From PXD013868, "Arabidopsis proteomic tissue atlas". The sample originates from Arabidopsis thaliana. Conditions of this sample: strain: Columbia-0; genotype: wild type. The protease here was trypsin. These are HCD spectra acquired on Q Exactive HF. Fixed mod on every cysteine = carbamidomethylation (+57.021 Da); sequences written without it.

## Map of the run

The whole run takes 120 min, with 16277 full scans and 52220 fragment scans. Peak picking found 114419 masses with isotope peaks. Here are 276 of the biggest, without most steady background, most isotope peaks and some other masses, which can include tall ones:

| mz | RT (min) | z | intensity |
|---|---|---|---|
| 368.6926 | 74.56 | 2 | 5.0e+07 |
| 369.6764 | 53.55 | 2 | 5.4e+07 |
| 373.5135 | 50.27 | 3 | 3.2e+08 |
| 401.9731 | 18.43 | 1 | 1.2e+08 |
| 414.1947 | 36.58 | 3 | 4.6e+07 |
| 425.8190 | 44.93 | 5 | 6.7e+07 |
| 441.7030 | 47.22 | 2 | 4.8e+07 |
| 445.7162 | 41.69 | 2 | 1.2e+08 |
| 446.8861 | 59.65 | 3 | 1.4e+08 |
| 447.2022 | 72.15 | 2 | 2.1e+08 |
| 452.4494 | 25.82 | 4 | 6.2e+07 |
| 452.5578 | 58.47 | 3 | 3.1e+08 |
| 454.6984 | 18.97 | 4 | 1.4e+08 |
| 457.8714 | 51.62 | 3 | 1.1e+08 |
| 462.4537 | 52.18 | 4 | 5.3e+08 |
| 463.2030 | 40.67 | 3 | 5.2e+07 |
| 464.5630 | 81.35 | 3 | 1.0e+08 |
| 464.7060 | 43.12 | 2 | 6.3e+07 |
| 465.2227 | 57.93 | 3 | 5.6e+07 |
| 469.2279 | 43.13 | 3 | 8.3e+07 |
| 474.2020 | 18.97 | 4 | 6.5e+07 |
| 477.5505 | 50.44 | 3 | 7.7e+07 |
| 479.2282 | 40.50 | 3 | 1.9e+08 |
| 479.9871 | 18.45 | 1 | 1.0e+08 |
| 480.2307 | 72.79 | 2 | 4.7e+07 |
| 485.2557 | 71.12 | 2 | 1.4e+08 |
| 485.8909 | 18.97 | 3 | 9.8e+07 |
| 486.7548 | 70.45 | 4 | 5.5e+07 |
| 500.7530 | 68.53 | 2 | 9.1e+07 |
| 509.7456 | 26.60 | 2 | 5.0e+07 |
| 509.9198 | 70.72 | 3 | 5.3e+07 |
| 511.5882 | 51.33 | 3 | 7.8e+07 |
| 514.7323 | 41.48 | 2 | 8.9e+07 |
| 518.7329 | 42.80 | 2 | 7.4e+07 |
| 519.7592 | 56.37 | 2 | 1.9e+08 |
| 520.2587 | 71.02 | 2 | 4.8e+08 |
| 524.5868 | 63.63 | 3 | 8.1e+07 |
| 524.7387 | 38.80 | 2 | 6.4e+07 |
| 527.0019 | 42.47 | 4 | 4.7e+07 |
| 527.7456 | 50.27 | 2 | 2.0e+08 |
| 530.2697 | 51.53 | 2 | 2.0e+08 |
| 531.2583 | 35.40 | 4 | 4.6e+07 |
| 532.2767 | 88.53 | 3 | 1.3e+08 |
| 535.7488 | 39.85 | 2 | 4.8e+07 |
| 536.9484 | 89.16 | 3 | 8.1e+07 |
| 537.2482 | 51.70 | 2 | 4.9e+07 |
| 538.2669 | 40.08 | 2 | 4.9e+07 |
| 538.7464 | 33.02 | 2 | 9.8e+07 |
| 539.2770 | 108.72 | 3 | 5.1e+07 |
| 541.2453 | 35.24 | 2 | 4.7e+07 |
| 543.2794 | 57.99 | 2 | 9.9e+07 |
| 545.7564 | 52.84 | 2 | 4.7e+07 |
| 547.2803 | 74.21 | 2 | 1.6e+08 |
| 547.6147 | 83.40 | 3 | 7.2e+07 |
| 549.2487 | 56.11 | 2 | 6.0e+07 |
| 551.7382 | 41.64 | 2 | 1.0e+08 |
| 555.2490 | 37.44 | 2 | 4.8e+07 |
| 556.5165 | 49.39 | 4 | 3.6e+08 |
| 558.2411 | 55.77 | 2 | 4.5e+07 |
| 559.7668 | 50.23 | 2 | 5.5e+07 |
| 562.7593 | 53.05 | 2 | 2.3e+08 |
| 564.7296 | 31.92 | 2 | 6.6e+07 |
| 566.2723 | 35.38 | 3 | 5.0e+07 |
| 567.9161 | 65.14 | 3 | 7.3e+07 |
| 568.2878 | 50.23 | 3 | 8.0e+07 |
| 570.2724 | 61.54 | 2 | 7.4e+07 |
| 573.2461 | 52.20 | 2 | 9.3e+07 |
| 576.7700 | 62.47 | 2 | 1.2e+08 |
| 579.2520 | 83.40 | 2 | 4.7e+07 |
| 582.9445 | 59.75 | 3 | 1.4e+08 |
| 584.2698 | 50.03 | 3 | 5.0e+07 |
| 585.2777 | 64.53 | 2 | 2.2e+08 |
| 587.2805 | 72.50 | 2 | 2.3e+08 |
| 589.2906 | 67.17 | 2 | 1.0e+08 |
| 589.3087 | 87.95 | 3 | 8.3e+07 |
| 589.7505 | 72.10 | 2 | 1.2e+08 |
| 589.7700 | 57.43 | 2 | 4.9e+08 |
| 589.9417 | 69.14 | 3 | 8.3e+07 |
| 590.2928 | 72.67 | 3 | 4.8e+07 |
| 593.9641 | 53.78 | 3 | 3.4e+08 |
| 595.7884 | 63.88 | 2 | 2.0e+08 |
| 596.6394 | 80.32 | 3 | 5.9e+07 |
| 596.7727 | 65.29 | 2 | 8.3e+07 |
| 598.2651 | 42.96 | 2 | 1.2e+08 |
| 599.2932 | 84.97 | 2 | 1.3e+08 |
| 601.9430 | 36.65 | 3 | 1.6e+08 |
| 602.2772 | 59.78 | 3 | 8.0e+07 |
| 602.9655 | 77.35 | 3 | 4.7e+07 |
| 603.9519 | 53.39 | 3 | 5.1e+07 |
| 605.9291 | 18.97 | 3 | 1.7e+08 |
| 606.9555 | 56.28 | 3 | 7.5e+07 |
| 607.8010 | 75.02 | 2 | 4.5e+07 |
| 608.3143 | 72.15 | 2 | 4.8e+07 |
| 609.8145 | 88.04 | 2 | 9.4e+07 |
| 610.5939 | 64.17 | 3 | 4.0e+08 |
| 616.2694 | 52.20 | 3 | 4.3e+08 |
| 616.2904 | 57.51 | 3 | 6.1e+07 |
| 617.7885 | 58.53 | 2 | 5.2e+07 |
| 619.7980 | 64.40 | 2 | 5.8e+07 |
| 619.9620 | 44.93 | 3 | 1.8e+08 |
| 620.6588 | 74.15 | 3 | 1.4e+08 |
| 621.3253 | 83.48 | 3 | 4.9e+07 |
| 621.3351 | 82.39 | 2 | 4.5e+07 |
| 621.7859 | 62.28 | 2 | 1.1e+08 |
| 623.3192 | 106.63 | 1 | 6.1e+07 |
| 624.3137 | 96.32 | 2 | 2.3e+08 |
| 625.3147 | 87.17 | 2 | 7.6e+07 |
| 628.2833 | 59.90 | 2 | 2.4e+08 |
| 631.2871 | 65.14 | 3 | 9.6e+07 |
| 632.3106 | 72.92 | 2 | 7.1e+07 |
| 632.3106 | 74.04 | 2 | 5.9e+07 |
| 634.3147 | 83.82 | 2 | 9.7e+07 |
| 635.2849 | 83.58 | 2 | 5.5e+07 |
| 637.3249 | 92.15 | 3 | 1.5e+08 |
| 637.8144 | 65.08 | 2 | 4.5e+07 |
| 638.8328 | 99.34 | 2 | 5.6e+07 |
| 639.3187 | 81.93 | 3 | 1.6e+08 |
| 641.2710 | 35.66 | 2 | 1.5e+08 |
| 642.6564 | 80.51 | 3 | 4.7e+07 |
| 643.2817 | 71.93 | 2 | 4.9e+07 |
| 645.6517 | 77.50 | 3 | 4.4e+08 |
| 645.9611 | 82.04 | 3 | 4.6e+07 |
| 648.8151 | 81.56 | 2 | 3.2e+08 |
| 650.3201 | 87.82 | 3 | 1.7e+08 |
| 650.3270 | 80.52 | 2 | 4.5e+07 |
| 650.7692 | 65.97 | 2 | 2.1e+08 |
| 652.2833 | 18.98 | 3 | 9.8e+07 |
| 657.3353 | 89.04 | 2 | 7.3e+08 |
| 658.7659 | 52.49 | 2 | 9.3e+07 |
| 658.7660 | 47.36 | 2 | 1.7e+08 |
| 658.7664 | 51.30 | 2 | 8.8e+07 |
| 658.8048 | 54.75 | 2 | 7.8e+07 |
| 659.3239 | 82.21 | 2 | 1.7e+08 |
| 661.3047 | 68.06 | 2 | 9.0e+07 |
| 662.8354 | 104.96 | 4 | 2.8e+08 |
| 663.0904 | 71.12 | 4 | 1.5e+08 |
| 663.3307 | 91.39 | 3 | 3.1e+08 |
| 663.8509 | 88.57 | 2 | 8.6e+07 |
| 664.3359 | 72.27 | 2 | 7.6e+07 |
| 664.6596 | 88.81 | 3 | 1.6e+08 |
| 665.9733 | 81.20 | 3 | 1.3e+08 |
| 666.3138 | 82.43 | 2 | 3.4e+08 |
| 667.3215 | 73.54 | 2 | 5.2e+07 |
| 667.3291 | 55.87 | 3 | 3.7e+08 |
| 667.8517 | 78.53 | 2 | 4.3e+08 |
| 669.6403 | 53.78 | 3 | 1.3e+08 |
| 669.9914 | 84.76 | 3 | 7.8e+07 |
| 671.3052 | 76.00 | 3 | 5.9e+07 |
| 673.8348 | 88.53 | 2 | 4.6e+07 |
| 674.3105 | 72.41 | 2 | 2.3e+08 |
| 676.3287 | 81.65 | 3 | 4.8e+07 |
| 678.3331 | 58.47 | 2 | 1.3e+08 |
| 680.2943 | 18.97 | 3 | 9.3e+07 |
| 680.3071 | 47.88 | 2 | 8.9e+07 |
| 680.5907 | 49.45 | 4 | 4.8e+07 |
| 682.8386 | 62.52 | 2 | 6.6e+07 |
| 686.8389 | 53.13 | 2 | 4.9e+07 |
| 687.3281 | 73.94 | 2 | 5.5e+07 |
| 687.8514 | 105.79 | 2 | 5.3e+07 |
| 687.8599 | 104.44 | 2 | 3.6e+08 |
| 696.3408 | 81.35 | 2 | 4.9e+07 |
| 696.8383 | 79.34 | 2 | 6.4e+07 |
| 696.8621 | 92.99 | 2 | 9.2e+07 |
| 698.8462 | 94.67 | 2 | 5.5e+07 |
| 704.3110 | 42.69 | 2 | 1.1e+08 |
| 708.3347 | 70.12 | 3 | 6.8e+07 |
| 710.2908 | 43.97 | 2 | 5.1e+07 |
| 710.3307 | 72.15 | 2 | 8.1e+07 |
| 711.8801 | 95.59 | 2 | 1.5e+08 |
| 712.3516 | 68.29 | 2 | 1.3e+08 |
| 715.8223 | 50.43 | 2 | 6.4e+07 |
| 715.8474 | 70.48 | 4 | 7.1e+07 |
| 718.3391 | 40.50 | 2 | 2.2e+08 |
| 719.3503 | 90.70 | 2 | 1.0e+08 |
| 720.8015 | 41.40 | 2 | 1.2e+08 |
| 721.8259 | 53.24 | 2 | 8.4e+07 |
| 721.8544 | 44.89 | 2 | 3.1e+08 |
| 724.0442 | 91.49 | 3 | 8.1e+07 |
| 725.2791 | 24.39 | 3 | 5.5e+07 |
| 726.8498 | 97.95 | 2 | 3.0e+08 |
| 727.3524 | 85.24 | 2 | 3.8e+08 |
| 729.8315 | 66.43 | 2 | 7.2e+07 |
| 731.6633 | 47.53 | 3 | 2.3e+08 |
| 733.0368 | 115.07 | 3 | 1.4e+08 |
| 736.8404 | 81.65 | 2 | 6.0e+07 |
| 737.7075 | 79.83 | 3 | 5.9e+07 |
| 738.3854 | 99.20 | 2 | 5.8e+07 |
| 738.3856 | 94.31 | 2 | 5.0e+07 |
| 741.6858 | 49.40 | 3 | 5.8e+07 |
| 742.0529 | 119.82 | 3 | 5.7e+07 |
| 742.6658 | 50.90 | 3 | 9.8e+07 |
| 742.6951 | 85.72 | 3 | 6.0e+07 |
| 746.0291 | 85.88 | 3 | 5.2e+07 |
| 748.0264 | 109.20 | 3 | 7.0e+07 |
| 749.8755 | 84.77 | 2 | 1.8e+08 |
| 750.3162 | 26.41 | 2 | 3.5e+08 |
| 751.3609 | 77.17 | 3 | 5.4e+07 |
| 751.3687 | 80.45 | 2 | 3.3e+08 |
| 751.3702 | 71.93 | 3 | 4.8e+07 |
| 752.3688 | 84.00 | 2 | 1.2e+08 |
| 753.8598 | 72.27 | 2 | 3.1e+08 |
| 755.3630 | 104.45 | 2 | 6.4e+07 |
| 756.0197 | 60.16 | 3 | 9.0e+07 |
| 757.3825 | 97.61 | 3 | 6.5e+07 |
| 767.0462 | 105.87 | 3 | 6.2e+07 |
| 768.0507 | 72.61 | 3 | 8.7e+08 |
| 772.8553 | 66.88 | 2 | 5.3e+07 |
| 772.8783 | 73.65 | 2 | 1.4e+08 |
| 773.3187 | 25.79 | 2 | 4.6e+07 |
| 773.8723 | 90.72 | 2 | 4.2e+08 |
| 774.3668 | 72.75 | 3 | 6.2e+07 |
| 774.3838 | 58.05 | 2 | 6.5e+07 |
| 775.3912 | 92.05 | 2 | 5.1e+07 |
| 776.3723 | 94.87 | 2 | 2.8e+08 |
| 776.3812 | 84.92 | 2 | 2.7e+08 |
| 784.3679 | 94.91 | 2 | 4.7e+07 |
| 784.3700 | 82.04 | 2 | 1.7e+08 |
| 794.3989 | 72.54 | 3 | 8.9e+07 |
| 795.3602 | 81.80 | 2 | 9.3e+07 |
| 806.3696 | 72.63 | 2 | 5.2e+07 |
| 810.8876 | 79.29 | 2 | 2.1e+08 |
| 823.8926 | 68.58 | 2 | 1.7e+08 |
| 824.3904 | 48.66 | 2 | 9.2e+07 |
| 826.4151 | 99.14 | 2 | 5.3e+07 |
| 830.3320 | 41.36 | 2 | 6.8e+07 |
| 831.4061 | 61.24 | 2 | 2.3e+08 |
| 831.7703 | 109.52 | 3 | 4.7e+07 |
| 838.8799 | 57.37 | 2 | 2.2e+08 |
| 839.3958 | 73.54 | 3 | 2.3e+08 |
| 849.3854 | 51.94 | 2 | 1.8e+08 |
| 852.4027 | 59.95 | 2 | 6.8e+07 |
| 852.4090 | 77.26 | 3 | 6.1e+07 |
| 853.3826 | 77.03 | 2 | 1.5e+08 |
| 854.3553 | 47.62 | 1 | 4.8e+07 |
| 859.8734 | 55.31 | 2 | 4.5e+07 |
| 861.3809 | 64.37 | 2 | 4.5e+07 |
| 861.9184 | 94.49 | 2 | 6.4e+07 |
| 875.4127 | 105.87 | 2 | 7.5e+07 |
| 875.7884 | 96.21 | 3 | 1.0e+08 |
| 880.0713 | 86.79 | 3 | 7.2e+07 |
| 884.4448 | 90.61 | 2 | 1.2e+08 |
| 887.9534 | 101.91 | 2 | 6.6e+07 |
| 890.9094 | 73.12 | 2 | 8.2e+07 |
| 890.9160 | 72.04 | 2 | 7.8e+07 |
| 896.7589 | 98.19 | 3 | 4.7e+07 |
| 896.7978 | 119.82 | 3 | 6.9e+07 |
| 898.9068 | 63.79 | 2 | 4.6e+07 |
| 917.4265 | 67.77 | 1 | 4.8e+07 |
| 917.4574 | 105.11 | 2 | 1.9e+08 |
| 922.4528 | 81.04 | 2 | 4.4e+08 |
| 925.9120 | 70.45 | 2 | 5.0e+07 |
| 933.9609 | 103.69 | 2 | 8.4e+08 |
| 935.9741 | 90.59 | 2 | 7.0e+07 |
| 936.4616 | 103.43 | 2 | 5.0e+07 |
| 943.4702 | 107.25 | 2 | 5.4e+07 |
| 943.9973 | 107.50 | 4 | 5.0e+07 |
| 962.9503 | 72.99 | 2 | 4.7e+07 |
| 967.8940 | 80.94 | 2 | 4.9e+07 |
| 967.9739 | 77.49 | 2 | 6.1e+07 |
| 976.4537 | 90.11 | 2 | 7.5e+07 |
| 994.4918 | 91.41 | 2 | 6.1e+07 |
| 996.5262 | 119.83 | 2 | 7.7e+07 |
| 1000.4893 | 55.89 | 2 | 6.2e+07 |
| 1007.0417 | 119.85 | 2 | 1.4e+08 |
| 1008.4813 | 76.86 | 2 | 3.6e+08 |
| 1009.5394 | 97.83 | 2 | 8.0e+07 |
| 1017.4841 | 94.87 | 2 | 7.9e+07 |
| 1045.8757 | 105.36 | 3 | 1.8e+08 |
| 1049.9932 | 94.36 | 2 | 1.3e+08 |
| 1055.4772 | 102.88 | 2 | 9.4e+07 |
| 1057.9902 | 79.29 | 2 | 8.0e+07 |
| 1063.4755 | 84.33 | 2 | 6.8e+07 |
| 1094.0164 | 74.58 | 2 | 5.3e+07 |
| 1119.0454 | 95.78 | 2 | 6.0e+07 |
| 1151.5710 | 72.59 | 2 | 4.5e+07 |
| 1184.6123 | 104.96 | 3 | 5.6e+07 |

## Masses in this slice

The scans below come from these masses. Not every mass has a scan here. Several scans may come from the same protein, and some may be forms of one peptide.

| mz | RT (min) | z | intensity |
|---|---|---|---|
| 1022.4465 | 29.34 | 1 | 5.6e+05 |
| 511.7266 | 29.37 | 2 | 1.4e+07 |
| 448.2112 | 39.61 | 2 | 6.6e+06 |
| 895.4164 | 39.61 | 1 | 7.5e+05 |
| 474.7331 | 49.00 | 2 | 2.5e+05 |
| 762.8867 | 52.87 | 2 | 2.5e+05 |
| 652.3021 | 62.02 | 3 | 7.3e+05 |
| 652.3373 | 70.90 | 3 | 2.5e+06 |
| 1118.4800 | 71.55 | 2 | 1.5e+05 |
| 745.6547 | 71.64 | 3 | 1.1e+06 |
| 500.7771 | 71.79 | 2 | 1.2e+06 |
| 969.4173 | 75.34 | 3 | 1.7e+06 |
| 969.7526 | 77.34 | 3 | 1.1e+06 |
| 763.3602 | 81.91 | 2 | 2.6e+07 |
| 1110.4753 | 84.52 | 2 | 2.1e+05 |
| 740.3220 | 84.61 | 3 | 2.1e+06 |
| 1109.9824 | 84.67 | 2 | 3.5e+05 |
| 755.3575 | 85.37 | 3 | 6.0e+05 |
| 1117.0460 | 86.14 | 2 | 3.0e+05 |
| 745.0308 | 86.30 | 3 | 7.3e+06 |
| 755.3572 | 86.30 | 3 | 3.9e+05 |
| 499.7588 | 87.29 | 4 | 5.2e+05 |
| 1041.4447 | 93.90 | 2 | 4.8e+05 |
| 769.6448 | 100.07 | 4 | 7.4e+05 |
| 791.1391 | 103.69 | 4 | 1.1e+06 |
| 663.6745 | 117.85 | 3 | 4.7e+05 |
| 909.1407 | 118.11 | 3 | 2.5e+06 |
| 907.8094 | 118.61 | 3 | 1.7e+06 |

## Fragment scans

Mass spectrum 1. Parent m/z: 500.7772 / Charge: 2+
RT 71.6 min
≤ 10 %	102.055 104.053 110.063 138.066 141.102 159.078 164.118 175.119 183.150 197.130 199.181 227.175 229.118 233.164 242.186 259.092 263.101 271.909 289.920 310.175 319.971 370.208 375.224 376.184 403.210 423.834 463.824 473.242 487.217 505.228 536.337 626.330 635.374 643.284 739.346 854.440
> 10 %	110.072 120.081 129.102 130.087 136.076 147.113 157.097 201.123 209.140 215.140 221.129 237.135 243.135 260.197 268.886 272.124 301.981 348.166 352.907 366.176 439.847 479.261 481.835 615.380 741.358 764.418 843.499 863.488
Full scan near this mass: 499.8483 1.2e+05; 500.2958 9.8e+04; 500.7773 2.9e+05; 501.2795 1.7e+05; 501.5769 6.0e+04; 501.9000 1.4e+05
Peak labels: y1 +K = 147.113; y2 +L = 260.197; y3 +D = 375.224; y5 +LF = 635.374; y6 +E = 764.418; y7 +V = 863.488; b2 +HV = 237.135; b3 +E = 366.176; b4 +L = 479.261; b5 +F = 626.330; b6 +D = 741.358; b7 +L = 854.440; y1-18 = 129.102; y1-17 = 130.087; y2-18 = 242.186; b3-18 = 348.166; a2 = 209.140; int(VE-28) = 201.123; int(EL-28) = 215.140; int(VE) = 229.118; int(EL) = 243.135; int(FD) = 263.101; int(LFD) = 376.184; int(ELFD) = 505.228; immonium E = 102.055; immonium H = 110.072; immonium F = 120.081
Candidates, best first:
  HVELFDLK [0.99]
Source protein: DPP6 N-terminal domain-like protein (C24_LOCUS2217, A0A5S9VGT3)

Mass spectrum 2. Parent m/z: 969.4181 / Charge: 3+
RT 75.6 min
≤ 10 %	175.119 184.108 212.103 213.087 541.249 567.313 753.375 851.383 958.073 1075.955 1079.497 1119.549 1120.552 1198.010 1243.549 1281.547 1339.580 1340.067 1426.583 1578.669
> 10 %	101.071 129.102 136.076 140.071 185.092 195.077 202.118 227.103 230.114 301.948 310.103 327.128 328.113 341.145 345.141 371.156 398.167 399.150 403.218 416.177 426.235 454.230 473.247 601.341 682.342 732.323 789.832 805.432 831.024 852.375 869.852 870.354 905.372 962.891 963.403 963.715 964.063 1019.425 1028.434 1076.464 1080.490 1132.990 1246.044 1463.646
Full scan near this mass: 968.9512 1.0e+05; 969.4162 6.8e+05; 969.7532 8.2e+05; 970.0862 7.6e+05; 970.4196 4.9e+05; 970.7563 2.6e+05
Peak labels: y1 +R = 175.119; y4 +PNS = 473.247; y5 +K = 601.341; y7 +GF = 805.432; y7(2+) = 403.218; y9 +CD = 1080.490; y10 +Y = 1243.549; y12 +GY = 1463.646; y12(2+) = 732.323; y13 +N[Deamidated] = 1578.669; y13(2+) = 789.832; y14(2+) +C = 869.852; y15(2+) +A = 905.372; y16(2+) +D = 962.891; y17(2+) +I = 1019.425; y19(2+) +NI = 1132.990; y21(2+) +PE = 1246.044; y22(2+) +A = 1281.547; b2 +QT = 230.114; b3 +D = 345.141; b4 +A = 416.177; b2-18 = 212.103; b2-17 = 213.087; b3-18 = 327.128; b3-17 = 328.113; b4-18 = 398.167; b4-17 = 399.150; b8-18 = 851.383; b8-17 = 852.375; b10-18 = 1079.497; b13-17 = 1426.583; a1 = 101.071; a2 = 202.118; int(PE) = 227.103; int(PEN) = 341.145; int(PENI) = 454.230; int(PENII) = 567.313; int(PENIID) = 682.342; immonium Y = 136.076; y14(2+) M+1 = 870.354
Candidates, best first:
  QTDAPENIIDACN[Deamidated]GYYCDGFKPNSR [0.99]
Source protein: Beta-galactosidase 9 (BGAL9, Q9SCV3)

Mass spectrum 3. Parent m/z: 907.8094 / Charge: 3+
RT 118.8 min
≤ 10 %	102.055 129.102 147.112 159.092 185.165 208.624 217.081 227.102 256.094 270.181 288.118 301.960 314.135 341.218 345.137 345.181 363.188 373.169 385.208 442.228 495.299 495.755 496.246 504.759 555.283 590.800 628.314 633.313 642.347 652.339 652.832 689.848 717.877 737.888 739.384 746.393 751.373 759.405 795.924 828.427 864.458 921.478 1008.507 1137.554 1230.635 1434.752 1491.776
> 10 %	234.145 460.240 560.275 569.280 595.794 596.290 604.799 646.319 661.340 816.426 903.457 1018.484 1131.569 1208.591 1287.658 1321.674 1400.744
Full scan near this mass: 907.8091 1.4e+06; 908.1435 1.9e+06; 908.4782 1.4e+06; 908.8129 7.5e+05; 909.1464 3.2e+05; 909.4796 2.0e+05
Peak labels: y1 +K = 147.112; y2 +S = 234.145; y3 +E = 363.188; y4 +P = 460.240; y5 +W = 646.319; y6 +I = 759.405; y7 +G = 816.426; y8 +S = 903.457; y9 +D = 1018.484; y10 +I = 1131.569; y11 +V = 1230.635; y12 +G = 1287.658; y13 +I = 1400.744; b7 = 751.373; b8 +L = 864.458; b9 +G = 921.478; b10 +S = 1008.507; b10(2+) = 504.759; b11 +E = 1137.554; b11(2+) = 569.280; b12 +A = 1208.591; b12(2+) = 604.799; b13 +I = 1321.674; b13(2+) = 661.340; b14 +I = 1434.752; b14(2+) = 717.877; b15 +G = 1491.776; b15(2+) = 746.393; b16(2+) +V = 795.924; y1-18 = 129.102; y4-18 = 442.228; y5-18 = 628.314; b10-18(2+) = 495.755; b10-17(2+) = 496.246; b11-18(2+) = 560.275; b12-18(2+) = 595.794; b12-17(2+) = 596.290; b13-18(2+) = 652.339; b13-17(2+) = 652.832; int(DT) = 217.081; int(PE) = 227.102; int(IGV) = 270.181; int(SEA) = 288.118; int(PES) = 314.135; int(IDSG) = 373.169; int(GVID) = 385.208; immonium E = 102.055; immonium W = 159.092
Candidates, best first:
  GLLHDTNLGSEAIIGVIDSGIWPESK [0.99]
Source protein: Subtilisin-like protease SBT3.13 (SBT3.13, Q8GUK4)

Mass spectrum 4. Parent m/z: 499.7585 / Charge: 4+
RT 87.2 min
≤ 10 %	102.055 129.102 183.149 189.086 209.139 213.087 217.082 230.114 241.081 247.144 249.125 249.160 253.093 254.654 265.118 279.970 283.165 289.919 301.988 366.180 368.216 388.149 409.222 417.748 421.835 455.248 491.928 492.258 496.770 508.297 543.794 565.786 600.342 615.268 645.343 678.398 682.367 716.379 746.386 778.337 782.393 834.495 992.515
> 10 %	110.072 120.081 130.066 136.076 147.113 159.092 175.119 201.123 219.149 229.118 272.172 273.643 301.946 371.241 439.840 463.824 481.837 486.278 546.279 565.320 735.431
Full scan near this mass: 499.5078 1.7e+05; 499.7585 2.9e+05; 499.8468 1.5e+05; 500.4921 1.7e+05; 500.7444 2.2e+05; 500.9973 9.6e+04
Peak labels: y1 +R = 175.119; y2 +P = 272.172; y3 +V = 371.241; y4 +H = 508.297; y4(2+) = 254.654; y5 +G = 565.320; y5(2+) = 283.165; y6 +L = 678.398; y7 +G = 735.431; y7(2+) = 368.216; y8 +V = 834.495; y8(2+) = 417.748; y9(2+) +H = 486.278; y10(2+) +D = 543.794; y11(2+) +L = 600.342; y13(2+) +EY = 746.386; b2-17 = 241.081; b3-17 = 388.149; b5-18 = 615.268; b6-18 = 778.337; a2 = 230.114; int(VE-28) = 201.123; int(FV-28) = 219.149; int(VE) = 229.118; int(FV) = 247.144; int(DH) = 253.093; int(LDH) = 366.180; immonium E = 102.055; immonium H = 110.072; immonium F = 120.081; immonium Y = 136.076
Candidates, best first:
  QEFVEYLDHVGLGHVPR at M+1 [0.99]
Source protein: Protein ALWAYS EARLY 3 (ALY3, Q6A332)

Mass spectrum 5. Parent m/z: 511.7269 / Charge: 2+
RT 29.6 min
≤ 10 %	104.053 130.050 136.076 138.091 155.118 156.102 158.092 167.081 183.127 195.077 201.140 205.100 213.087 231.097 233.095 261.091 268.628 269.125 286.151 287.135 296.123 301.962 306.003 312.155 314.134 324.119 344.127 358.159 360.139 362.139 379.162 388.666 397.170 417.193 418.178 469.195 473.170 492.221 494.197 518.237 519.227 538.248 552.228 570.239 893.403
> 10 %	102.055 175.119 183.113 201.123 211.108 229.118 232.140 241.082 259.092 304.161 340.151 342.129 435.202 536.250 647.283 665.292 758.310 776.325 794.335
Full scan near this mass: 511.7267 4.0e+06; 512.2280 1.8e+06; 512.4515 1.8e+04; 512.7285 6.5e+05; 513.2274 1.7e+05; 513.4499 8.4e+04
Peak labels: y1 +R = 175.119; y2 +E = 304.161; y3 +M = 435.202; y4 +T = 536.250; y4(2+) = 268.628; y5 +E = 665.292; y6 +E = 794.335; y7 +V = 893.403; b2 +EV = 229.118; b3 +E = 358.159; y1-17 = 158.092; y2-18 = 286.151; y2-17 = 287.135; y3-18 = 417.193; y3-17 = 418.178; y4-18 = 518.237; y4-17 = 519.227; y5-18 = 647.283; y6-18 = 776.325; y6-18(2+) = 388.666; b2-18 = 211.108; b3-18 = 340.151; b4-18 = 469.195; b5-18 = 570.239; a1 = 102.055; a2 = 201.123; int(TM-28) = 205.100; int(ET-18) = 213.087; int(ET) = 231.097; int(TM) = 233.095; int(EE-18) = 241.082; int(EE) = 259.092; int(ME) = 261.091; int(EET-18) = 342.129; int(ETM-18) = 344.127; int(EET) = 360.139; int(ETM) = 362.139; immonium M = 104.053
Candidates, best first:
  EVEETMER [0.99]
Source protein: Protein DETOXIFICATION 35 (DTX35, F4JTB3)

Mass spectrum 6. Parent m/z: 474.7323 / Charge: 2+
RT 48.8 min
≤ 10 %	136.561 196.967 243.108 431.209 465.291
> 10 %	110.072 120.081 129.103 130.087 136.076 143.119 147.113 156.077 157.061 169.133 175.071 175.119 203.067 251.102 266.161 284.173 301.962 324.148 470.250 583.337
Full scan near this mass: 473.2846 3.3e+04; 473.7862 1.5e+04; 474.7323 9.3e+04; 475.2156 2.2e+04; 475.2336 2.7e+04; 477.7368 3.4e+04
Peak labels: y1 +K = 147.113; y2 +H = 284.173; y3 +W = 470.250; y4 +L = 583.337; b2 +SD = 203.067; y1-18 = 129.103; y1-17 = 130.087; y2-18 = 266.161; a2 = 175.071; int(WH) = 324.148; immonium H = 110.072; immonium Y = 136.076
Candidates, best first:
  SDYLWHK [0.99]
Source protein: Beta-galactosidase 9 (BGAL9, Q9SCV3)

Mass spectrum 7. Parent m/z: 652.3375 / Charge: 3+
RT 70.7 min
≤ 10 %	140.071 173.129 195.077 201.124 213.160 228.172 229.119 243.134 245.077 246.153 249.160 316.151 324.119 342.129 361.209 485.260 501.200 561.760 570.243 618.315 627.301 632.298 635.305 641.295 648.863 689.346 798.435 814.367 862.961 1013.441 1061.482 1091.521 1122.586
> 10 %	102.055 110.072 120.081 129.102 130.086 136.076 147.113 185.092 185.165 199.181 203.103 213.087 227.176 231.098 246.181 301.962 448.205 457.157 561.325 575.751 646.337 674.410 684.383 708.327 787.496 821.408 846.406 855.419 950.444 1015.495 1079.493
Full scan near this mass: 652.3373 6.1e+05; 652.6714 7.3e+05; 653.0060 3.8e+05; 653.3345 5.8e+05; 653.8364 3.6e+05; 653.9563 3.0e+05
Peak labels: y1 +K = 147.113; y2 +V = 246.181; y3 +D = 361.209; y5 +SI = 561.325; y6 +L = 674.410; y7 +L = 787.496; y11(2+) = 648.863; y12(2+) +A = 684.383; y14(2+) +DI = 798.435; y15(2+) +E = 862.961; b2 +ET = 231.098; b11(2+) = 641.295; b15(2+) = 855.419; y1-18 = 129.102; y1-17 = 130.086; y2-18 = 228.172; b2-18 = 213.087; b3-18 = 342.129; b4-18 = 457.157; b5-18 = 570.243; b9-18 = 1013.441; b10-18(2+) = 575.751; b11-18(2+) = 632.298; b15-18(2+) = 846.406; a1 = 102.055; a2 = 203.103; parent-18(3+) = 646.337; int(LS-28) = 173.129; int(LS) = 201.124; int(DI) = 229.119; int(ED) = 245.077; int(SID) = 316.151; immonium H = 110.072
Candidates, best first:
  ETEDIAKEDHLLSIDVK [0.99]
Source protein: Protein REDUCED CHLOROPLAST COVERAGE 1 (REC1, F4HS99)
Probable second peptide in the scan: LIEEIM[Oxidation]IGEDK (2+, m/z 653.33): b2 = 227.176; y4 = 448.205; b4 = 485.260; y6 = 708.327; y7 = 821.408; y9 = 1079.493

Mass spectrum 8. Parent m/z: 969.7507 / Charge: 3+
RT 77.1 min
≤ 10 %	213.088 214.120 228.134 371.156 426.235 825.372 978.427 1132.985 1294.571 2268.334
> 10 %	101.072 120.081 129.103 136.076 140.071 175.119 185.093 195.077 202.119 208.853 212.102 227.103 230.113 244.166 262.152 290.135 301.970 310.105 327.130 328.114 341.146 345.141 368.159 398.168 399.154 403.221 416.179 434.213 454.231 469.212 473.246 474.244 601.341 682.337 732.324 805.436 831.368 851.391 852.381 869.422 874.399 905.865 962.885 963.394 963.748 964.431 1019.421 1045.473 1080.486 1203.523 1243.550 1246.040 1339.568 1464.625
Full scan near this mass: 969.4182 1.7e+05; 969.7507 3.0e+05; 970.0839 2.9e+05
Peak labels: y1 +R = 175.119; y2 +S = 262.152; y4 +PN = 473.246; y5 +K = 601.341; y7 +GF = 805.436; y7(2+) = 403.221; y9 +CD = 1080.486; y10 +Y = 1243.550; y12(2+) +GY = 732.324; y16(2+) = 962.885; y17(2+) +I = 1019.421; y19(2+) +NI = 1132.985; y21(2+) +PE = 1246.040; b2 +QT = 230.113; b3 +D = 345.141; b4 +A = 416.179; b2-18 = 212.102; b2-17 = 213.088; b3-18 = 327.130; b3-17 = 328.114; b4-18 = 398.168; b4-17 = 399.154; b8-18 = 851.391; b8-17 = 852.381; a1 = 101.072; a2 = 202.119; parent-17(3+) = 963.748; int(PE) = 227.103; int(NI) = 228.134; int(PEN) = 341.146; int(PENI) = 454.231; int(PENIID) = 682.337; immonium F = 120.081; immonium Y = 136.076; y16(2+) M+1 = 963.394
Candidates, best first:
  QTDAPENIIDACN[Deamidated]GYYCDGFKPNSR at M+1 [0.90]
Source protein: Beta-galactosidase 9 (BGAL9, Q9SCV3)

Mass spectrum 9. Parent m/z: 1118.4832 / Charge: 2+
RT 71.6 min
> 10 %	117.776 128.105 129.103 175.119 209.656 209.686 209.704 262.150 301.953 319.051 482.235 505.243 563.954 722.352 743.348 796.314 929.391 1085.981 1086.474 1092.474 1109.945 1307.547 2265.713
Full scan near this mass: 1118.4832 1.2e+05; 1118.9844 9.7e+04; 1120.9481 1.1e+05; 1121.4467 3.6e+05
Peak labels: y1 +R = 175.119; y2 +S = 262.150; y4 +GY = 482.235; y6 +NF = 743.348; y9 +YAD = 1092.474; b4 = 505.243; parent-64(2+) = 1085.981; parent-64(2+) M+1 = 1086.474
Candidates, best first:
  KFNDEFM[Oxidation]SQYADNFGYSR at M+1 [0.90]
Source protein: Glutamate--glyoxylate aminotransferase 2 (GGAT2, Q9S7E9)

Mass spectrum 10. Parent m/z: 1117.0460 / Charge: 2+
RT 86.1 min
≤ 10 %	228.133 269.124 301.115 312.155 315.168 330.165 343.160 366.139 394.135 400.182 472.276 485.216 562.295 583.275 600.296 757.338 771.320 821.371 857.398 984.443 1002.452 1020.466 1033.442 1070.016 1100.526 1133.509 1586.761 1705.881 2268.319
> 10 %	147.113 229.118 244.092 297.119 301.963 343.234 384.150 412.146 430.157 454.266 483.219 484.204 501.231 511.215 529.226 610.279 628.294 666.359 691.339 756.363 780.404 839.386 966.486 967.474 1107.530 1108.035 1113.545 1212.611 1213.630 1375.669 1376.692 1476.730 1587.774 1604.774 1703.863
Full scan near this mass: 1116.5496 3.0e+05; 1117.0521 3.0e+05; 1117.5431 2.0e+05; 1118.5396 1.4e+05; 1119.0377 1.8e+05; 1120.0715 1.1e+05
Peak labels: y1 +K = 147.113; y3 +PV = 343.234; y4 +E = 472.276; y6 +GH = 666.359; y7 +N = 780.404; y8 +W = 966.486; y9 +F = 1113.545; y10 +V = 1212.611; y11 +Y = 1375.669; y12 +T = 1476.730; y13 +Q = 1604.774; y14 +V = 1703.863; b3 +EGG = 244.092; b5 +AD = 430.157; b6 +V = 529.226; b7 +V = 628.294; b8 +Q = 756.363; b9 +T = 857.398; b10 +Y = 1020.466; y4-18 = 454.266; y13-18 = 1586.761; y13-17 = 1587.774; b4-18 = 297.119; b5-18 = 412.146; b6-18 = 511.215; b7-18 = 610.279; b9-18 = 839.386; b10-18 = 1002.452; a6 = 501.231; a7 = 600.296; parent-18(2+) = 1107.530; parent-17(2+) = 1108.035; int(VQ) = 228.133; int(GGAD) = 301.115; int(GADV) = 343.160
Candidates, best first:
  EGGADVVQTYVFWNGHEPVK at M+1 [0.99]
Source protein: Beta-galactosidase 9 (BGAL9, Q9SCV3)

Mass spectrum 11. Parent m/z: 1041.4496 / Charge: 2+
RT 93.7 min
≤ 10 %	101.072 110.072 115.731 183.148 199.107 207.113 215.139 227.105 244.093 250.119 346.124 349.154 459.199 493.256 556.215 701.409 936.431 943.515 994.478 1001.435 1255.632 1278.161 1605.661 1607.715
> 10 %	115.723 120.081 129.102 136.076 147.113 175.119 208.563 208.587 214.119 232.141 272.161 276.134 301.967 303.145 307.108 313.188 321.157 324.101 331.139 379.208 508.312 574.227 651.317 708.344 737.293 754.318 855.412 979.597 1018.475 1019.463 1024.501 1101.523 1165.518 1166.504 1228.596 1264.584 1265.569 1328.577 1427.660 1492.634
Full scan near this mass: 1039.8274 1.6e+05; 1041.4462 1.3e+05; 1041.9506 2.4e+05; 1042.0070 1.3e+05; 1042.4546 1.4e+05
Peak labels: y1 +R = 175.119; y2 +G = 232.141; y3 +F = 379.208; y4 +N = 493.256; y6 +GT = 651.317; y7 +G = 708.344; y8 +F = 855.412; y9 +Y = 1018.475; y10 +M[Oxidation] = 1165.518; y11 +Y = 1328.577; b4 = 349.154; b7 +QNY = 754.318; y11-64 = 1264.584; b4-18 = 331.139; b5-18 = 459.199; b6-17 = 574.227; b7-17 = 737.293; a4 = 321.157; int(FQ) = 276.134; immonium Q = 101.072; immonium F = 120.081; immonium Y = 136.076
Candidates, best first:
  GGSFQNYYM[Oxidation]YFGGTNFGR [0.99]
Source protein: Beta-galactosidase 9 (BGAL9, Q9SCV3)

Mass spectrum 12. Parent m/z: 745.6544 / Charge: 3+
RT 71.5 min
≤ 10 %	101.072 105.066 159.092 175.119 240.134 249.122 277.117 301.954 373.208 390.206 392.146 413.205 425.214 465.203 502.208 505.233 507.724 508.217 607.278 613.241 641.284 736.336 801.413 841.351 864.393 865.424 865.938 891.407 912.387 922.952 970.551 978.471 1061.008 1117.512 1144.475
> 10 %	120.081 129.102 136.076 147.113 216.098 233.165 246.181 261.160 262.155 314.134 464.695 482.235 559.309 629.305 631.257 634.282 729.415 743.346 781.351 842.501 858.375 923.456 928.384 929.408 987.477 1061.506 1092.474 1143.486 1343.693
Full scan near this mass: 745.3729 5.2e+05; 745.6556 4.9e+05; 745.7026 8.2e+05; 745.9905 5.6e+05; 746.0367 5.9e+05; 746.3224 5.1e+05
Peak labels: y1 +R = 175.119; y2 +S = 262.155; y3 +Y = 425.214; y4 +G = 482.235; y5 +F = 629.305; y6 +N = 743.346; y7 +D = 858.375; y8 +A = 929.408; y8(2+) = 465.203; y9 +Y = 1092.474; b3 +KFN = 390.206; b4 +D = 505.233; b5 +E = 634.282; b6 +F = 781.351; b7 +M[Oxidation] = 928.384; b7(2+) = 464.695; b8(2+) +S = 508.217; b9 +Q = 1143.486; y7-17 = 841.351; y8-17 = 912.387; b7-64 = 864.393; int(SQ) = 216.098; int(EF-28) = 249.122; int(EF) = 277.117; int(DEF) = 392.146; immonium Q = 101.072; immonium F = 120.081; immonium Y = 136.076
Candidates, best first:
  KFNDEFM[Oxidation]SQYADNFGYSR [0.99]
Source protein: Glutamate--glyoxylate aminotransferase 2 (GGAT2, Q9S7E9)

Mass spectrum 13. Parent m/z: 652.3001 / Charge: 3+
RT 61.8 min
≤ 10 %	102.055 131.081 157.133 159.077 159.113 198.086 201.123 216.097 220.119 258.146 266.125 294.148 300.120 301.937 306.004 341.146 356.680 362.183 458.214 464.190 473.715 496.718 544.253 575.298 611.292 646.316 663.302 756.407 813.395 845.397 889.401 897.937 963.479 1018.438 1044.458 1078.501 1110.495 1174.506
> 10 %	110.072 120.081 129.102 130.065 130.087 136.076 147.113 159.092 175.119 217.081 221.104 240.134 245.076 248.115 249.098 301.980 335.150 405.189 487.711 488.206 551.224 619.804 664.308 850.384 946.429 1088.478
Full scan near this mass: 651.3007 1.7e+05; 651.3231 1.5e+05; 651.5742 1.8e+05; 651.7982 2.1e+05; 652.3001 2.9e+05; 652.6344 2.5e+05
Peak labels: y1 +R = 175.119; y2 +C = 335.150; y3 +E = 464.190; y4 +S = 551.224; y5 +L = 664.308; y6 +W = 850.384; y7 +L = 963.479; y8 +D = 1078.501; y13(2+) = 845.397; b2 +QH = 266.125; b8(2+) = 496.718; y13-64(2+) = 813.395; b2-18 = 248.115; b2-17 = 249.098; b3-17 = 362.183; b5-18 = 575.298; b6-18(2+) = 356.680; b8-18(2+) = 487.711; b8-17(2+) = 488.206; b9-17 = 1088.478; b9-18(2+) = 544.253; int(LS) = 201.123; int(SE) = 217.081; immonium E = 102.055; immonium H = 110.072; immonium W = 159.092
Candidates, best first:
  QHIVDHM[Oxidation]DLWLSECR [0.99]
Source protein: hypothetical protein (AT9943_LOCUS17657, A0A7G2F3V5)

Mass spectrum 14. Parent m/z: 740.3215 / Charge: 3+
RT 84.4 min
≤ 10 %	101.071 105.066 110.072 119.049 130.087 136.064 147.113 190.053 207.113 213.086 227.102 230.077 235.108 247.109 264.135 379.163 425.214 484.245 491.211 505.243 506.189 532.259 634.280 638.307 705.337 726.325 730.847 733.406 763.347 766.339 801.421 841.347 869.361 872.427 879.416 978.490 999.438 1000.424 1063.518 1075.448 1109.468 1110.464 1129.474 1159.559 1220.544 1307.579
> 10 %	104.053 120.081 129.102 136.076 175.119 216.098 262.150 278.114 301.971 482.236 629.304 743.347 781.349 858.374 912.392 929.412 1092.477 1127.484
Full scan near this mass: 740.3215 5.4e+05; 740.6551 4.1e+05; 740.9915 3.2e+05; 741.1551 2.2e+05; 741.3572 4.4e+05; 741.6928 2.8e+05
Against scan 12, the neutral mass is about 16.00 Da lighter. Shared peaks include scan 12's y2, y3, y4, y5, y6, y7, y8 and y9. Moved by the same mass: that scan's b7 to 912.392, b9 to 1127.484.
Peak labels: y1 +R = 175.119; y2 +S = 262.150; y3 +Y = 425.214; y4 +G = 482.236; y5 +F = 629.304; y6 +N = 743.347; y7 +D = 858.374; y8 +A = 929.412; y9 +Y = 1092.477; y10 +Q = 1220.544; y11 +S = 1307.579; b4 = 505.243; b5 +E = 634.280; b6 +F = 781.349; b7 +M = 912.392; b9 +SQ = 1127.484; b14(2+) = 869.361; y6-17 = 726.325; y7-17 = 841.347; y9-17 = 1075.448; b6-18 = 763.347; b8-18(2+) = 491.211; b9-18 = 1109.468; b9-17 = 1110.464; int(YA-28) = 207.113; int(SQ) = 216.098; int(ND) = 230.077; int(YA) = 235.108; int(SQY) = 379.163; int(FNDE) = 506.189; immonium Q = 101.071; immonium M = 104.053; immonium F = 120.081; immonium Y = 136.076
Candidates, best first:
  KFNDEFMSQYADNFGYSR [0.99]
Source protein: Glutamate--glyoxylate aminotransferase 2 (GGAT2, Q9S7E9)

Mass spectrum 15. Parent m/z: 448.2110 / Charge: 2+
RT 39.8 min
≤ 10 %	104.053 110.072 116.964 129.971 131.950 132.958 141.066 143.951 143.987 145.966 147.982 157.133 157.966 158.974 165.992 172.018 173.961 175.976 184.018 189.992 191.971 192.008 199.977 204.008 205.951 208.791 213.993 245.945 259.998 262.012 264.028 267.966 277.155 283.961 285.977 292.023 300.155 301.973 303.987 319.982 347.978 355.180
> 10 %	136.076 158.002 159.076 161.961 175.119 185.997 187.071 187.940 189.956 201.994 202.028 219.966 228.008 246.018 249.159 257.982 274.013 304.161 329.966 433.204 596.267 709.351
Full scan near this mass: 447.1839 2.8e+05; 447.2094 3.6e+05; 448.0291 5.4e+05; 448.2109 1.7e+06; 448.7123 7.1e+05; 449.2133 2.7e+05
Peak labels: y1 +R = 175.119; y2 +E = 304.161; y3 +E = 433.204; y4 +Y = 596.267; y5 +L = 709.351; y5(2+) = 355.180; b2 +DA = 187.071; b3 +L = 300.155; a2 = 159.076; immonium Y = 136.076
Candidates, best first:
  DALYEER [0.98]
Source protein: Vacuolar sorting protein 39 (VPS39, Q8L5Y0)

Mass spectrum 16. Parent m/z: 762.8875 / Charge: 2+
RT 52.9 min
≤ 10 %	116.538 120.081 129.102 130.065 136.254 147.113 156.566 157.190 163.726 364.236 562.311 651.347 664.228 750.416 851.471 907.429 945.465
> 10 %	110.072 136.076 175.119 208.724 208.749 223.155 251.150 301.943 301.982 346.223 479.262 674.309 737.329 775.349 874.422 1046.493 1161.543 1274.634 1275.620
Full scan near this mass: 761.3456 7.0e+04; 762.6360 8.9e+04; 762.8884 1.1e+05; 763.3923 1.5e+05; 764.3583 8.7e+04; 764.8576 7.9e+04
Peak labels: y1 +R = 175.119; y6 = 674.309; y7 +T = 775.349; y8 +V = 874.422; y9 +A = 945.465; y11 +DT = 1161.543; y12 +L = 1274.634; b2 +HL = 251.150; b3 +L = 364.236; b4 +D = 479.262; b6 +TA = 651.347; b7 +V = 750.416; b8 +T = 851.471; b3-18 = 346.223; a2 = 223.155; immonium H = 110.072
Candidates, best first:
  HLLDTAVTPESADR [0.99]
Source protein: hypothetical protein (AT9943_LOCUS17657, A0A7G2F3V5)

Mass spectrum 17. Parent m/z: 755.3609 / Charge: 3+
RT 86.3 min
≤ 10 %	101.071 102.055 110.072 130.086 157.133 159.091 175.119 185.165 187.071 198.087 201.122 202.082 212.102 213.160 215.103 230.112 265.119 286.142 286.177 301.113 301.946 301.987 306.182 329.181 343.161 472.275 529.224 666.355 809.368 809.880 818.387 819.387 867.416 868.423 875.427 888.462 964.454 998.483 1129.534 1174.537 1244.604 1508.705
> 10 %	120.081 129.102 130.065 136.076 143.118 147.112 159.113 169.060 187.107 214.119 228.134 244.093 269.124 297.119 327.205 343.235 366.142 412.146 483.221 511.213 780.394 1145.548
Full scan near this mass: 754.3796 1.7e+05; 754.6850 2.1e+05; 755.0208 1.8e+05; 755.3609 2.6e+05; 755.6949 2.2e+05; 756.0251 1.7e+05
Peak labels: y1 +K = 147.112; y3 +PV = 343.235; y4 +E = 472.275; y6 +GH = 666.355; y7 +N = 780.394; y10 +VFW[Dioxidation] = 1244.604; y12 +TY = 1508.705; y14(2+) +VQ = 868.423; b2 +EG = 187.071; b3 +G = 244.093; b6 +ADV = 529.224; y1-18 = 129.102; y1-17 = 130.086; y13-18(2+) = 809.880; b2-18 = 169.060; b4-18 = 297.119; b5-18 = 412.146; b6-18 = 511.213; a1 = 102.055; int(DV-28) = 187.107; int(QT-18) = 212.102; int(DV) = 215.103; int(VQ) = 228.134; int(QT) = 230.112; int(TY) = 265.119; int(GGAD) = 301.113; int(VVQ) = 327.205; int(VQT) = 329.181; int(GADV) = 343.161; int(FW[Dioxidation]) = 366.142; immonium Q = 101.071; immonium H = 110.072; immonium F = 120.081; immonium Y = 136.076; immonium W = 159.091
Candidates, best first:
  EGGADVVQTYVFW[Dioxidation]NGHEPVK [0.90]
Source protein: Beta-galactosidase 9 (BGAL9, Q9SCV3)

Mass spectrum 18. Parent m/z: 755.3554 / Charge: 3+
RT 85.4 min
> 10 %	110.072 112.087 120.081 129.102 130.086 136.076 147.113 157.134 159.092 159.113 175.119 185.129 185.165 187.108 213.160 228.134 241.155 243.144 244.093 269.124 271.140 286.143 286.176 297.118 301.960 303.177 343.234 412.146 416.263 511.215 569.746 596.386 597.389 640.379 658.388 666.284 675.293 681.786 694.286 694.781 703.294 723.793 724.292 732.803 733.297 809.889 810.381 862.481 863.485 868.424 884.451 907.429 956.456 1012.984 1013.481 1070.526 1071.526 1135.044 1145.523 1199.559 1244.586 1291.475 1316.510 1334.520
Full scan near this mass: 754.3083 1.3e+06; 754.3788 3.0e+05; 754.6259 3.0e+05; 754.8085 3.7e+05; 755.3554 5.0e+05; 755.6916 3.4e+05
Peak labels: y1 +K = 147.113; y3 +PV = 343.234; y9 = 1145.523; y10 +V = 1244.586; y14(2+) = 868.424; b3 +EGG = 244.093; y1-18 = 129.102; y1-17 = 130.086; y13-18(2+) = 809.889; y13-17(2+) = 810.381; b4-18 = 297.118; b5-18 = 412.146; b6-18 = 511.215; immonium H = 110.072; immonium F = 120.081; immonium Y = 136.076; immonium W = 159.092
Candidates, best first:
  EGGADVVQTYVFW[Dioxidation]NGHEPVK [0.35]
Source protein: Beta-galactosidase 9 (BGAL9, Q9SCV3), if the peptide is right

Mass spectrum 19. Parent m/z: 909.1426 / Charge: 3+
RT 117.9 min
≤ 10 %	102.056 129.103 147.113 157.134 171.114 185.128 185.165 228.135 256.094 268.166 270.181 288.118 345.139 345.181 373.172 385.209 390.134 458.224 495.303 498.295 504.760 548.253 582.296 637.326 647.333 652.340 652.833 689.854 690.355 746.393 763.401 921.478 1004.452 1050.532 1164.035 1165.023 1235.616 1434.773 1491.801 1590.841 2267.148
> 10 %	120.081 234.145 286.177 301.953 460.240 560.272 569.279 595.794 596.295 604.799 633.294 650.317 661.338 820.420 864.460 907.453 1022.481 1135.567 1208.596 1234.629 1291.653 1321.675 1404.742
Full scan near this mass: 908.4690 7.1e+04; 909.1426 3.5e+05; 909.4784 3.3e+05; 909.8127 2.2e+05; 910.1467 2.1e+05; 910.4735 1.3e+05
Against scan 3, this peptide measures about 4.00 Da heavier. Shared peaks include scan 3's b13, b13(2+), b14, b15, b15(2+), y1, y2 and y4. Moved by the same mass: that scan's y5 to 650.317, y6 to 763.401, y7 to 820.420, y8 to 907.453, y9 to 1022.481.
Peak labels: y1 +K = 147.113; y2 +S = 234.145; y4 +PE = 460.240; y5 +W[Trp->Kynurenin] = 650.317; y6 +I = 763.401; y7 +G = 820.420; y8 +S = 907.453; y9 +D = 1022.481; y10 +I = 1135.567; y11 +V = 1234.629; y12 +G = 1291.653; y13 +I = 1404.742; b2 +GL = 171.114; b6 = 637.326; b8 +NL = 864.460; b9 +G = 921.478; b10(2+) +S = 504.760; b11(2+) +E = 569.279; b12 +A = 1208.596; b12(2+) = 604.799; b13 +I = 1321.675; b13(2+) = 661.338; b14 +I = 1434.773; b15 +G = 1491.801; b15(2+) = 746.393; b16 +V = 1590.841; y1-18 = 129.103; y3-18 = 345.181; y5-17 = 633.294; b11-18(2+) = 560.272; b12-18(2+) = 595.794; b12-17(2+) = 596.295; b13-18(2+) = 652.340; b13-17(2+) = 652.833; int(AI-28) = 157.134; int(AI) = 185.128; int(NL) = 228.135; int(IGV) = 270.181; int(SEA) = 288.118; int(GSEA) = 345.139; int(IDSG) = 373.172; int(GVID) = 385.209; immonium E = 102.056
Candidates, best first:
  GLLHDTNLGSEAIIGVIDSGIW[Trp->Kynurenin]PESK [0.90]
Source protein: Subtilisin-like protease SBT3.13 (SBT3.13, Q8GUK4)

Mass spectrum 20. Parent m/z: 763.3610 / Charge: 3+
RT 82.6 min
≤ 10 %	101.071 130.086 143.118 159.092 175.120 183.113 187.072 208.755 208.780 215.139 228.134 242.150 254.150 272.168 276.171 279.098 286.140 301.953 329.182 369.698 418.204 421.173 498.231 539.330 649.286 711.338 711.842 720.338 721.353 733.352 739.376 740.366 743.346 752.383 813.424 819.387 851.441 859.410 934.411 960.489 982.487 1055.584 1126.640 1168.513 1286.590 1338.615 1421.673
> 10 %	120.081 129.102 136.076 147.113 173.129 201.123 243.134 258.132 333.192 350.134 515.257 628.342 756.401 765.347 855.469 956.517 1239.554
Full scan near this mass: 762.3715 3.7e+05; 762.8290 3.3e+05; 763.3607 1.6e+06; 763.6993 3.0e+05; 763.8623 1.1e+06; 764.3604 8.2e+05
Peak labels: none made
Candidates, best first: no confident match

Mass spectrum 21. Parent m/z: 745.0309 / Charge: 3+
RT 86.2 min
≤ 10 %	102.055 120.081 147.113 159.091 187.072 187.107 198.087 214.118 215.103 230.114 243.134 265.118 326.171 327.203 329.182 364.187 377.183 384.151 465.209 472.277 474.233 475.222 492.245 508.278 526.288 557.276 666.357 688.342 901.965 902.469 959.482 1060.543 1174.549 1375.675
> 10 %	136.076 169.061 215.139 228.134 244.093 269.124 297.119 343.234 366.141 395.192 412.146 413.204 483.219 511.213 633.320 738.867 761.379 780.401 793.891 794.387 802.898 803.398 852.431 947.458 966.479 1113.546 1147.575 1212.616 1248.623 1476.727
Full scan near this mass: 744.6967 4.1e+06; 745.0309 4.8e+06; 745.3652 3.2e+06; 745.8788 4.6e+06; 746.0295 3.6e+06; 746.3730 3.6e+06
Peak labels: y1 +K = 147.113; y3 +PV = 343.234; y4 +E = 472.277; y6 +GH = 666.357; y7 +N = 780.401; y8 +W = 966.479; y9 +F = 1113.546; y9(2+) = 557.276; y10 +V = 1212.616; y11 +Y = 1375.675; y11(2+) = 688.342; y12 +T = 1476.727; y12(2+) = 738.867; y13(2+) +Q = 802.898; y14(2+) +V = 852.431; y15(2+) +V = 901.965; y16(2+) +D = 959.482; b2 +EG = 187.072; b3 +G = 244.093; y13-18(2+) = 793.891; y13-17(2+) = 794.387; b2-18 = 169.061; b4-18 = 297.119; b5-18 = 412.146; b6-18 = 511.213; a1 = 102.055; int(DV-28) = 187.107; int(DV) = 215.103; int(VQ) = 228.134; int(QT) = 230.114; int(TY) = 265.118; int(EPV) = 326.171; int(VVQ) = 327.203; int(VQT) = 329.182; int(TYV) = 364.187; int(VQTY) = 492.245; immonium F = 120.081; immonium Y = 136.076; immonium W = 159.091; y13(2+) M+1 = 803.398; y15(2+) M+1 = 902.469
Candidates, best first:
  EGGADVVQTYVFWNGHEPVK at M+1 [0.99]
Source protein: Beta-galactosidase 9 (BGAL9, Q9SCV3)

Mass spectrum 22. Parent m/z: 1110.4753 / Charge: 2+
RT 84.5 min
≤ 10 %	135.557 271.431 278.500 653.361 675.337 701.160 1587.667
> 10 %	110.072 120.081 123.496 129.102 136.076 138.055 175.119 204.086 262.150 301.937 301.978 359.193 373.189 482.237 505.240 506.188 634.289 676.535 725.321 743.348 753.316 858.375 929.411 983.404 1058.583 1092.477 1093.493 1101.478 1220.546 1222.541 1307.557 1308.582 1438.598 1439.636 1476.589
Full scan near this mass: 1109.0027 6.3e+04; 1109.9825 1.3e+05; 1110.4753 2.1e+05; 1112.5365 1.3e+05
Peak labels: y1 +R = 175.119; y2 +S = 262.150; y4 +GY = 482.237; y6 +NF = 743.348; y7 +D = 858.375; y8 +A = 929.411; y9 +Y = 1092.477; y10 +Q = 1220.546; y11 +S = 1307.557; y12 +M = 1438.598; b4 = 505.240; b5 +E = 634.289; b3-17 = 373.189; int(FNDE) = 506.188; immonium F = 120.081; immonium Y = 136.076
Candidates, best first:
  KFNDEFMSQYADNFGYSR at M+1 [0.99]
Source protein: Glutamate--glyoxylate aminotransferase 2 (GGAT2, Q9S7E9)

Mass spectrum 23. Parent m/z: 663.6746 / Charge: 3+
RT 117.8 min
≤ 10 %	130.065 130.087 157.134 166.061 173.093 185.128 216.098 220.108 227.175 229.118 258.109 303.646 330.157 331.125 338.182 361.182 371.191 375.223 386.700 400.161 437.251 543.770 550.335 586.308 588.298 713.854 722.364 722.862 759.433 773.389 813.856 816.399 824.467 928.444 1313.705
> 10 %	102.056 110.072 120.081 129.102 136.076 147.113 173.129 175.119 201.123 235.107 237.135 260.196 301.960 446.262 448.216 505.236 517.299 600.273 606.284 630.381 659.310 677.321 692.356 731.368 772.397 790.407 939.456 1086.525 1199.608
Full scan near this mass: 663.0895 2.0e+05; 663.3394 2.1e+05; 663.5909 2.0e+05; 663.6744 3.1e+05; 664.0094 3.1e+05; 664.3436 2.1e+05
Peak labels: y1 +R = 175.119; y3 +AD = 361.182; y4 +S = 448.216; y5 +G = 505.236; y6 +T = 606.284; y6(2+) = 303.646; y7 +A = 677.321; y8 +L = 790.407; b2 +SL = 201.123; b5 +DFH = 600.273; b8 +PLE = 939.456; b9 +F = 1086.525; b9(2+) = 543.770; b10 +L = 1199.608; y4-17(2+) = 216.098; y7-18 = 659.310; y7-18(2+) = 330.157; y8-18 = 772.397; y8-18(2+) = 386.700; a2 = 173.129; int(LA-28) = 157.134; int(AT) = 173.093; int(LA) = 185.128; int(LL) = 227.175; int(LD) = 229.118; int(GSAD) = 331.125; int(DFH) = 400.161; immonium E = 102.056; immonium H = 110.072; immonium F = 120.081
Candidates, best first:
  SLDFHPLEFLLATGSADR [0.99]
Source protein: Katanin p80 WD40 repeat-containing subunit B1 homolog KTN80.2 (KTN80.2, F4HTH8) (or a close relative)
Probable second peptide in the scan: VHTVLISTQHDETVTNDEIAADLK (4+, m/z 663.09): y1 = 147.113; b2 = 237.135; y2 = 260.196; b3 = 338.182; y3 = 375.223; b4 = 437.251; y4 = 446.262; y5 = 517.299; b5 = 550.335; y6 = 630.381

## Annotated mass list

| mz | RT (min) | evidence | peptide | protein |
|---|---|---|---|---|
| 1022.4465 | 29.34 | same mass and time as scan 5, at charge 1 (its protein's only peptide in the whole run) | EVEETMER | DTX35 (rests on one peptide) |
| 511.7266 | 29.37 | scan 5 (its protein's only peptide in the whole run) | EVEETMER | DTX35 (rests on one peptide) |
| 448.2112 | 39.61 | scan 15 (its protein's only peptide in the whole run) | DALYEER | VPS39 (rests on one peptide) |
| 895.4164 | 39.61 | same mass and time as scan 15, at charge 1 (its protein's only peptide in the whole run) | DALYEER | VPS39 (rests on one peptide) |
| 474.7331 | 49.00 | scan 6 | SDYLWHK | BGAL9 |
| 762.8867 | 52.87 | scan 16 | HLLDTAVTPESADR | hypothetical protein (A0A7G2F3V5) |
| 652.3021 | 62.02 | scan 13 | QHIVDHM[Oxidation]DLWLSECR | hypothetical protein (A0A7G2F3V5) |
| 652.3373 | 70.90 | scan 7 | ETEDIAKEDHLLSIDVK | REC1 |
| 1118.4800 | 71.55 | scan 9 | KFNDEFM[Oxidation]SQYADNFGYSR at M+1 | GGAT2 |
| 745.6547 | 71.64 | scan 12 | KFNDEFM[Oxidation]SQYADNFGYSR | GGAT2 |
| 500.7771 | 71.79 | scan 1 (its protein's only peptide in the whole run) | HVELFDLK | DPP6 N-terminal domain-like protein (A0A5S9VGT3) (rests on one peptide) |
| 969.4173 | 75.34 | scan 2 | QTDAPENIIDACN[Deamidated]GYYCDGFKPNSR | BGAL9 |
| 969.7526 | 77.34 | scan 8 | QTDAPENIIDACN[Deamidated]GYYCDGFKPNSR at M+1 | BGAL9 |
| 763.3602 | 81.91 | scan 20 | no label | - |
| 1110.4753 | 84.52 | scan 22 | KFNDEFMSQYADNFGYSR at M+1 | GGAT2 |
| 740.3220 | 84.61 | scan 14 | KFNDEFMSQYADNFGYSR | GGAT2 |
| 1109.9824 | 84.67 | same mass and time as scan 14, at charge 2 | KFNDEFMSQYADNFGYSR | GGAT2 |
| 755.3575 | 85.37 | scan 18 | EGGADVVQTYVFW[Dioxidation]NGHEPVK (only a guess) | BGAL9, if the peptide is right |
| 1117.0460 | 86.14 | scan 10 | EGGADVVQTYVFWNGHEPVK at M+1 | BGAL9 |
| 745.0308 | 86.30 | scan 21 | EGGADVVQTYVFWNGHEPVK at M+1 | BGAL9 |
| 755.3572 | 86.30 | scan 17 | EGGADVVQTYVFW[Dioxidation]NGHEPVK | BGAL9 |
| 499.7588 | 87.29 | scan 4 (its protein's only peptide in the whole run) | QEFVEYLDHVGLGHVPR at M+1 | ALY3 (rests on one peptide) |
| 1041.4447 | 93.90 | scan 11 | GGSFQNYYM[Oxidation]YFGGTNFGR | BGAL9 |
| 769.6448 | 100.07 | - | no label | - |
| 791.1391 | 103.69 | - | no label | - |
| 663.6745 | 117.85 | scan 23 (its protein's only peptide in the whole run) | SLDFHPLEFLLATGSADR | KTN80.2 (or a close relative) (rests on one peptide) |
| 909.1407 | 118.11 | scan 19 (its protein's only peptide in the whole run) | GLLHDTNLGSEAIIGVIDSGIW[Trp->Kynurenin]PESK | SBT3.13 (rests on one peptide) |
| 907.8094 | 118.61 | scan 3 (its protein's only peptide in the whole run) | GLLHDTNLGSEAIIGVIDSGIWPESK | SBT3.13 (rests on one peptide) |

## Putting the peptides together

- Scans 2, 6, 8, 10, 11, 17 and 21: 4 peptides of Beta-galactosidase 9 (BGAL9, Q9SCV3). These scans cover residues 78-97, 231-255, 295-312 and 502-508 of its 887 residues. Scan 18 may belong here too.
- Scans 13 and 16: 2 peptides of hypothetical protein (AT9943_LOCUS17657, A0A7G2F3V5). These scans cover residues 783-796 and 927-941 of its 948 residues.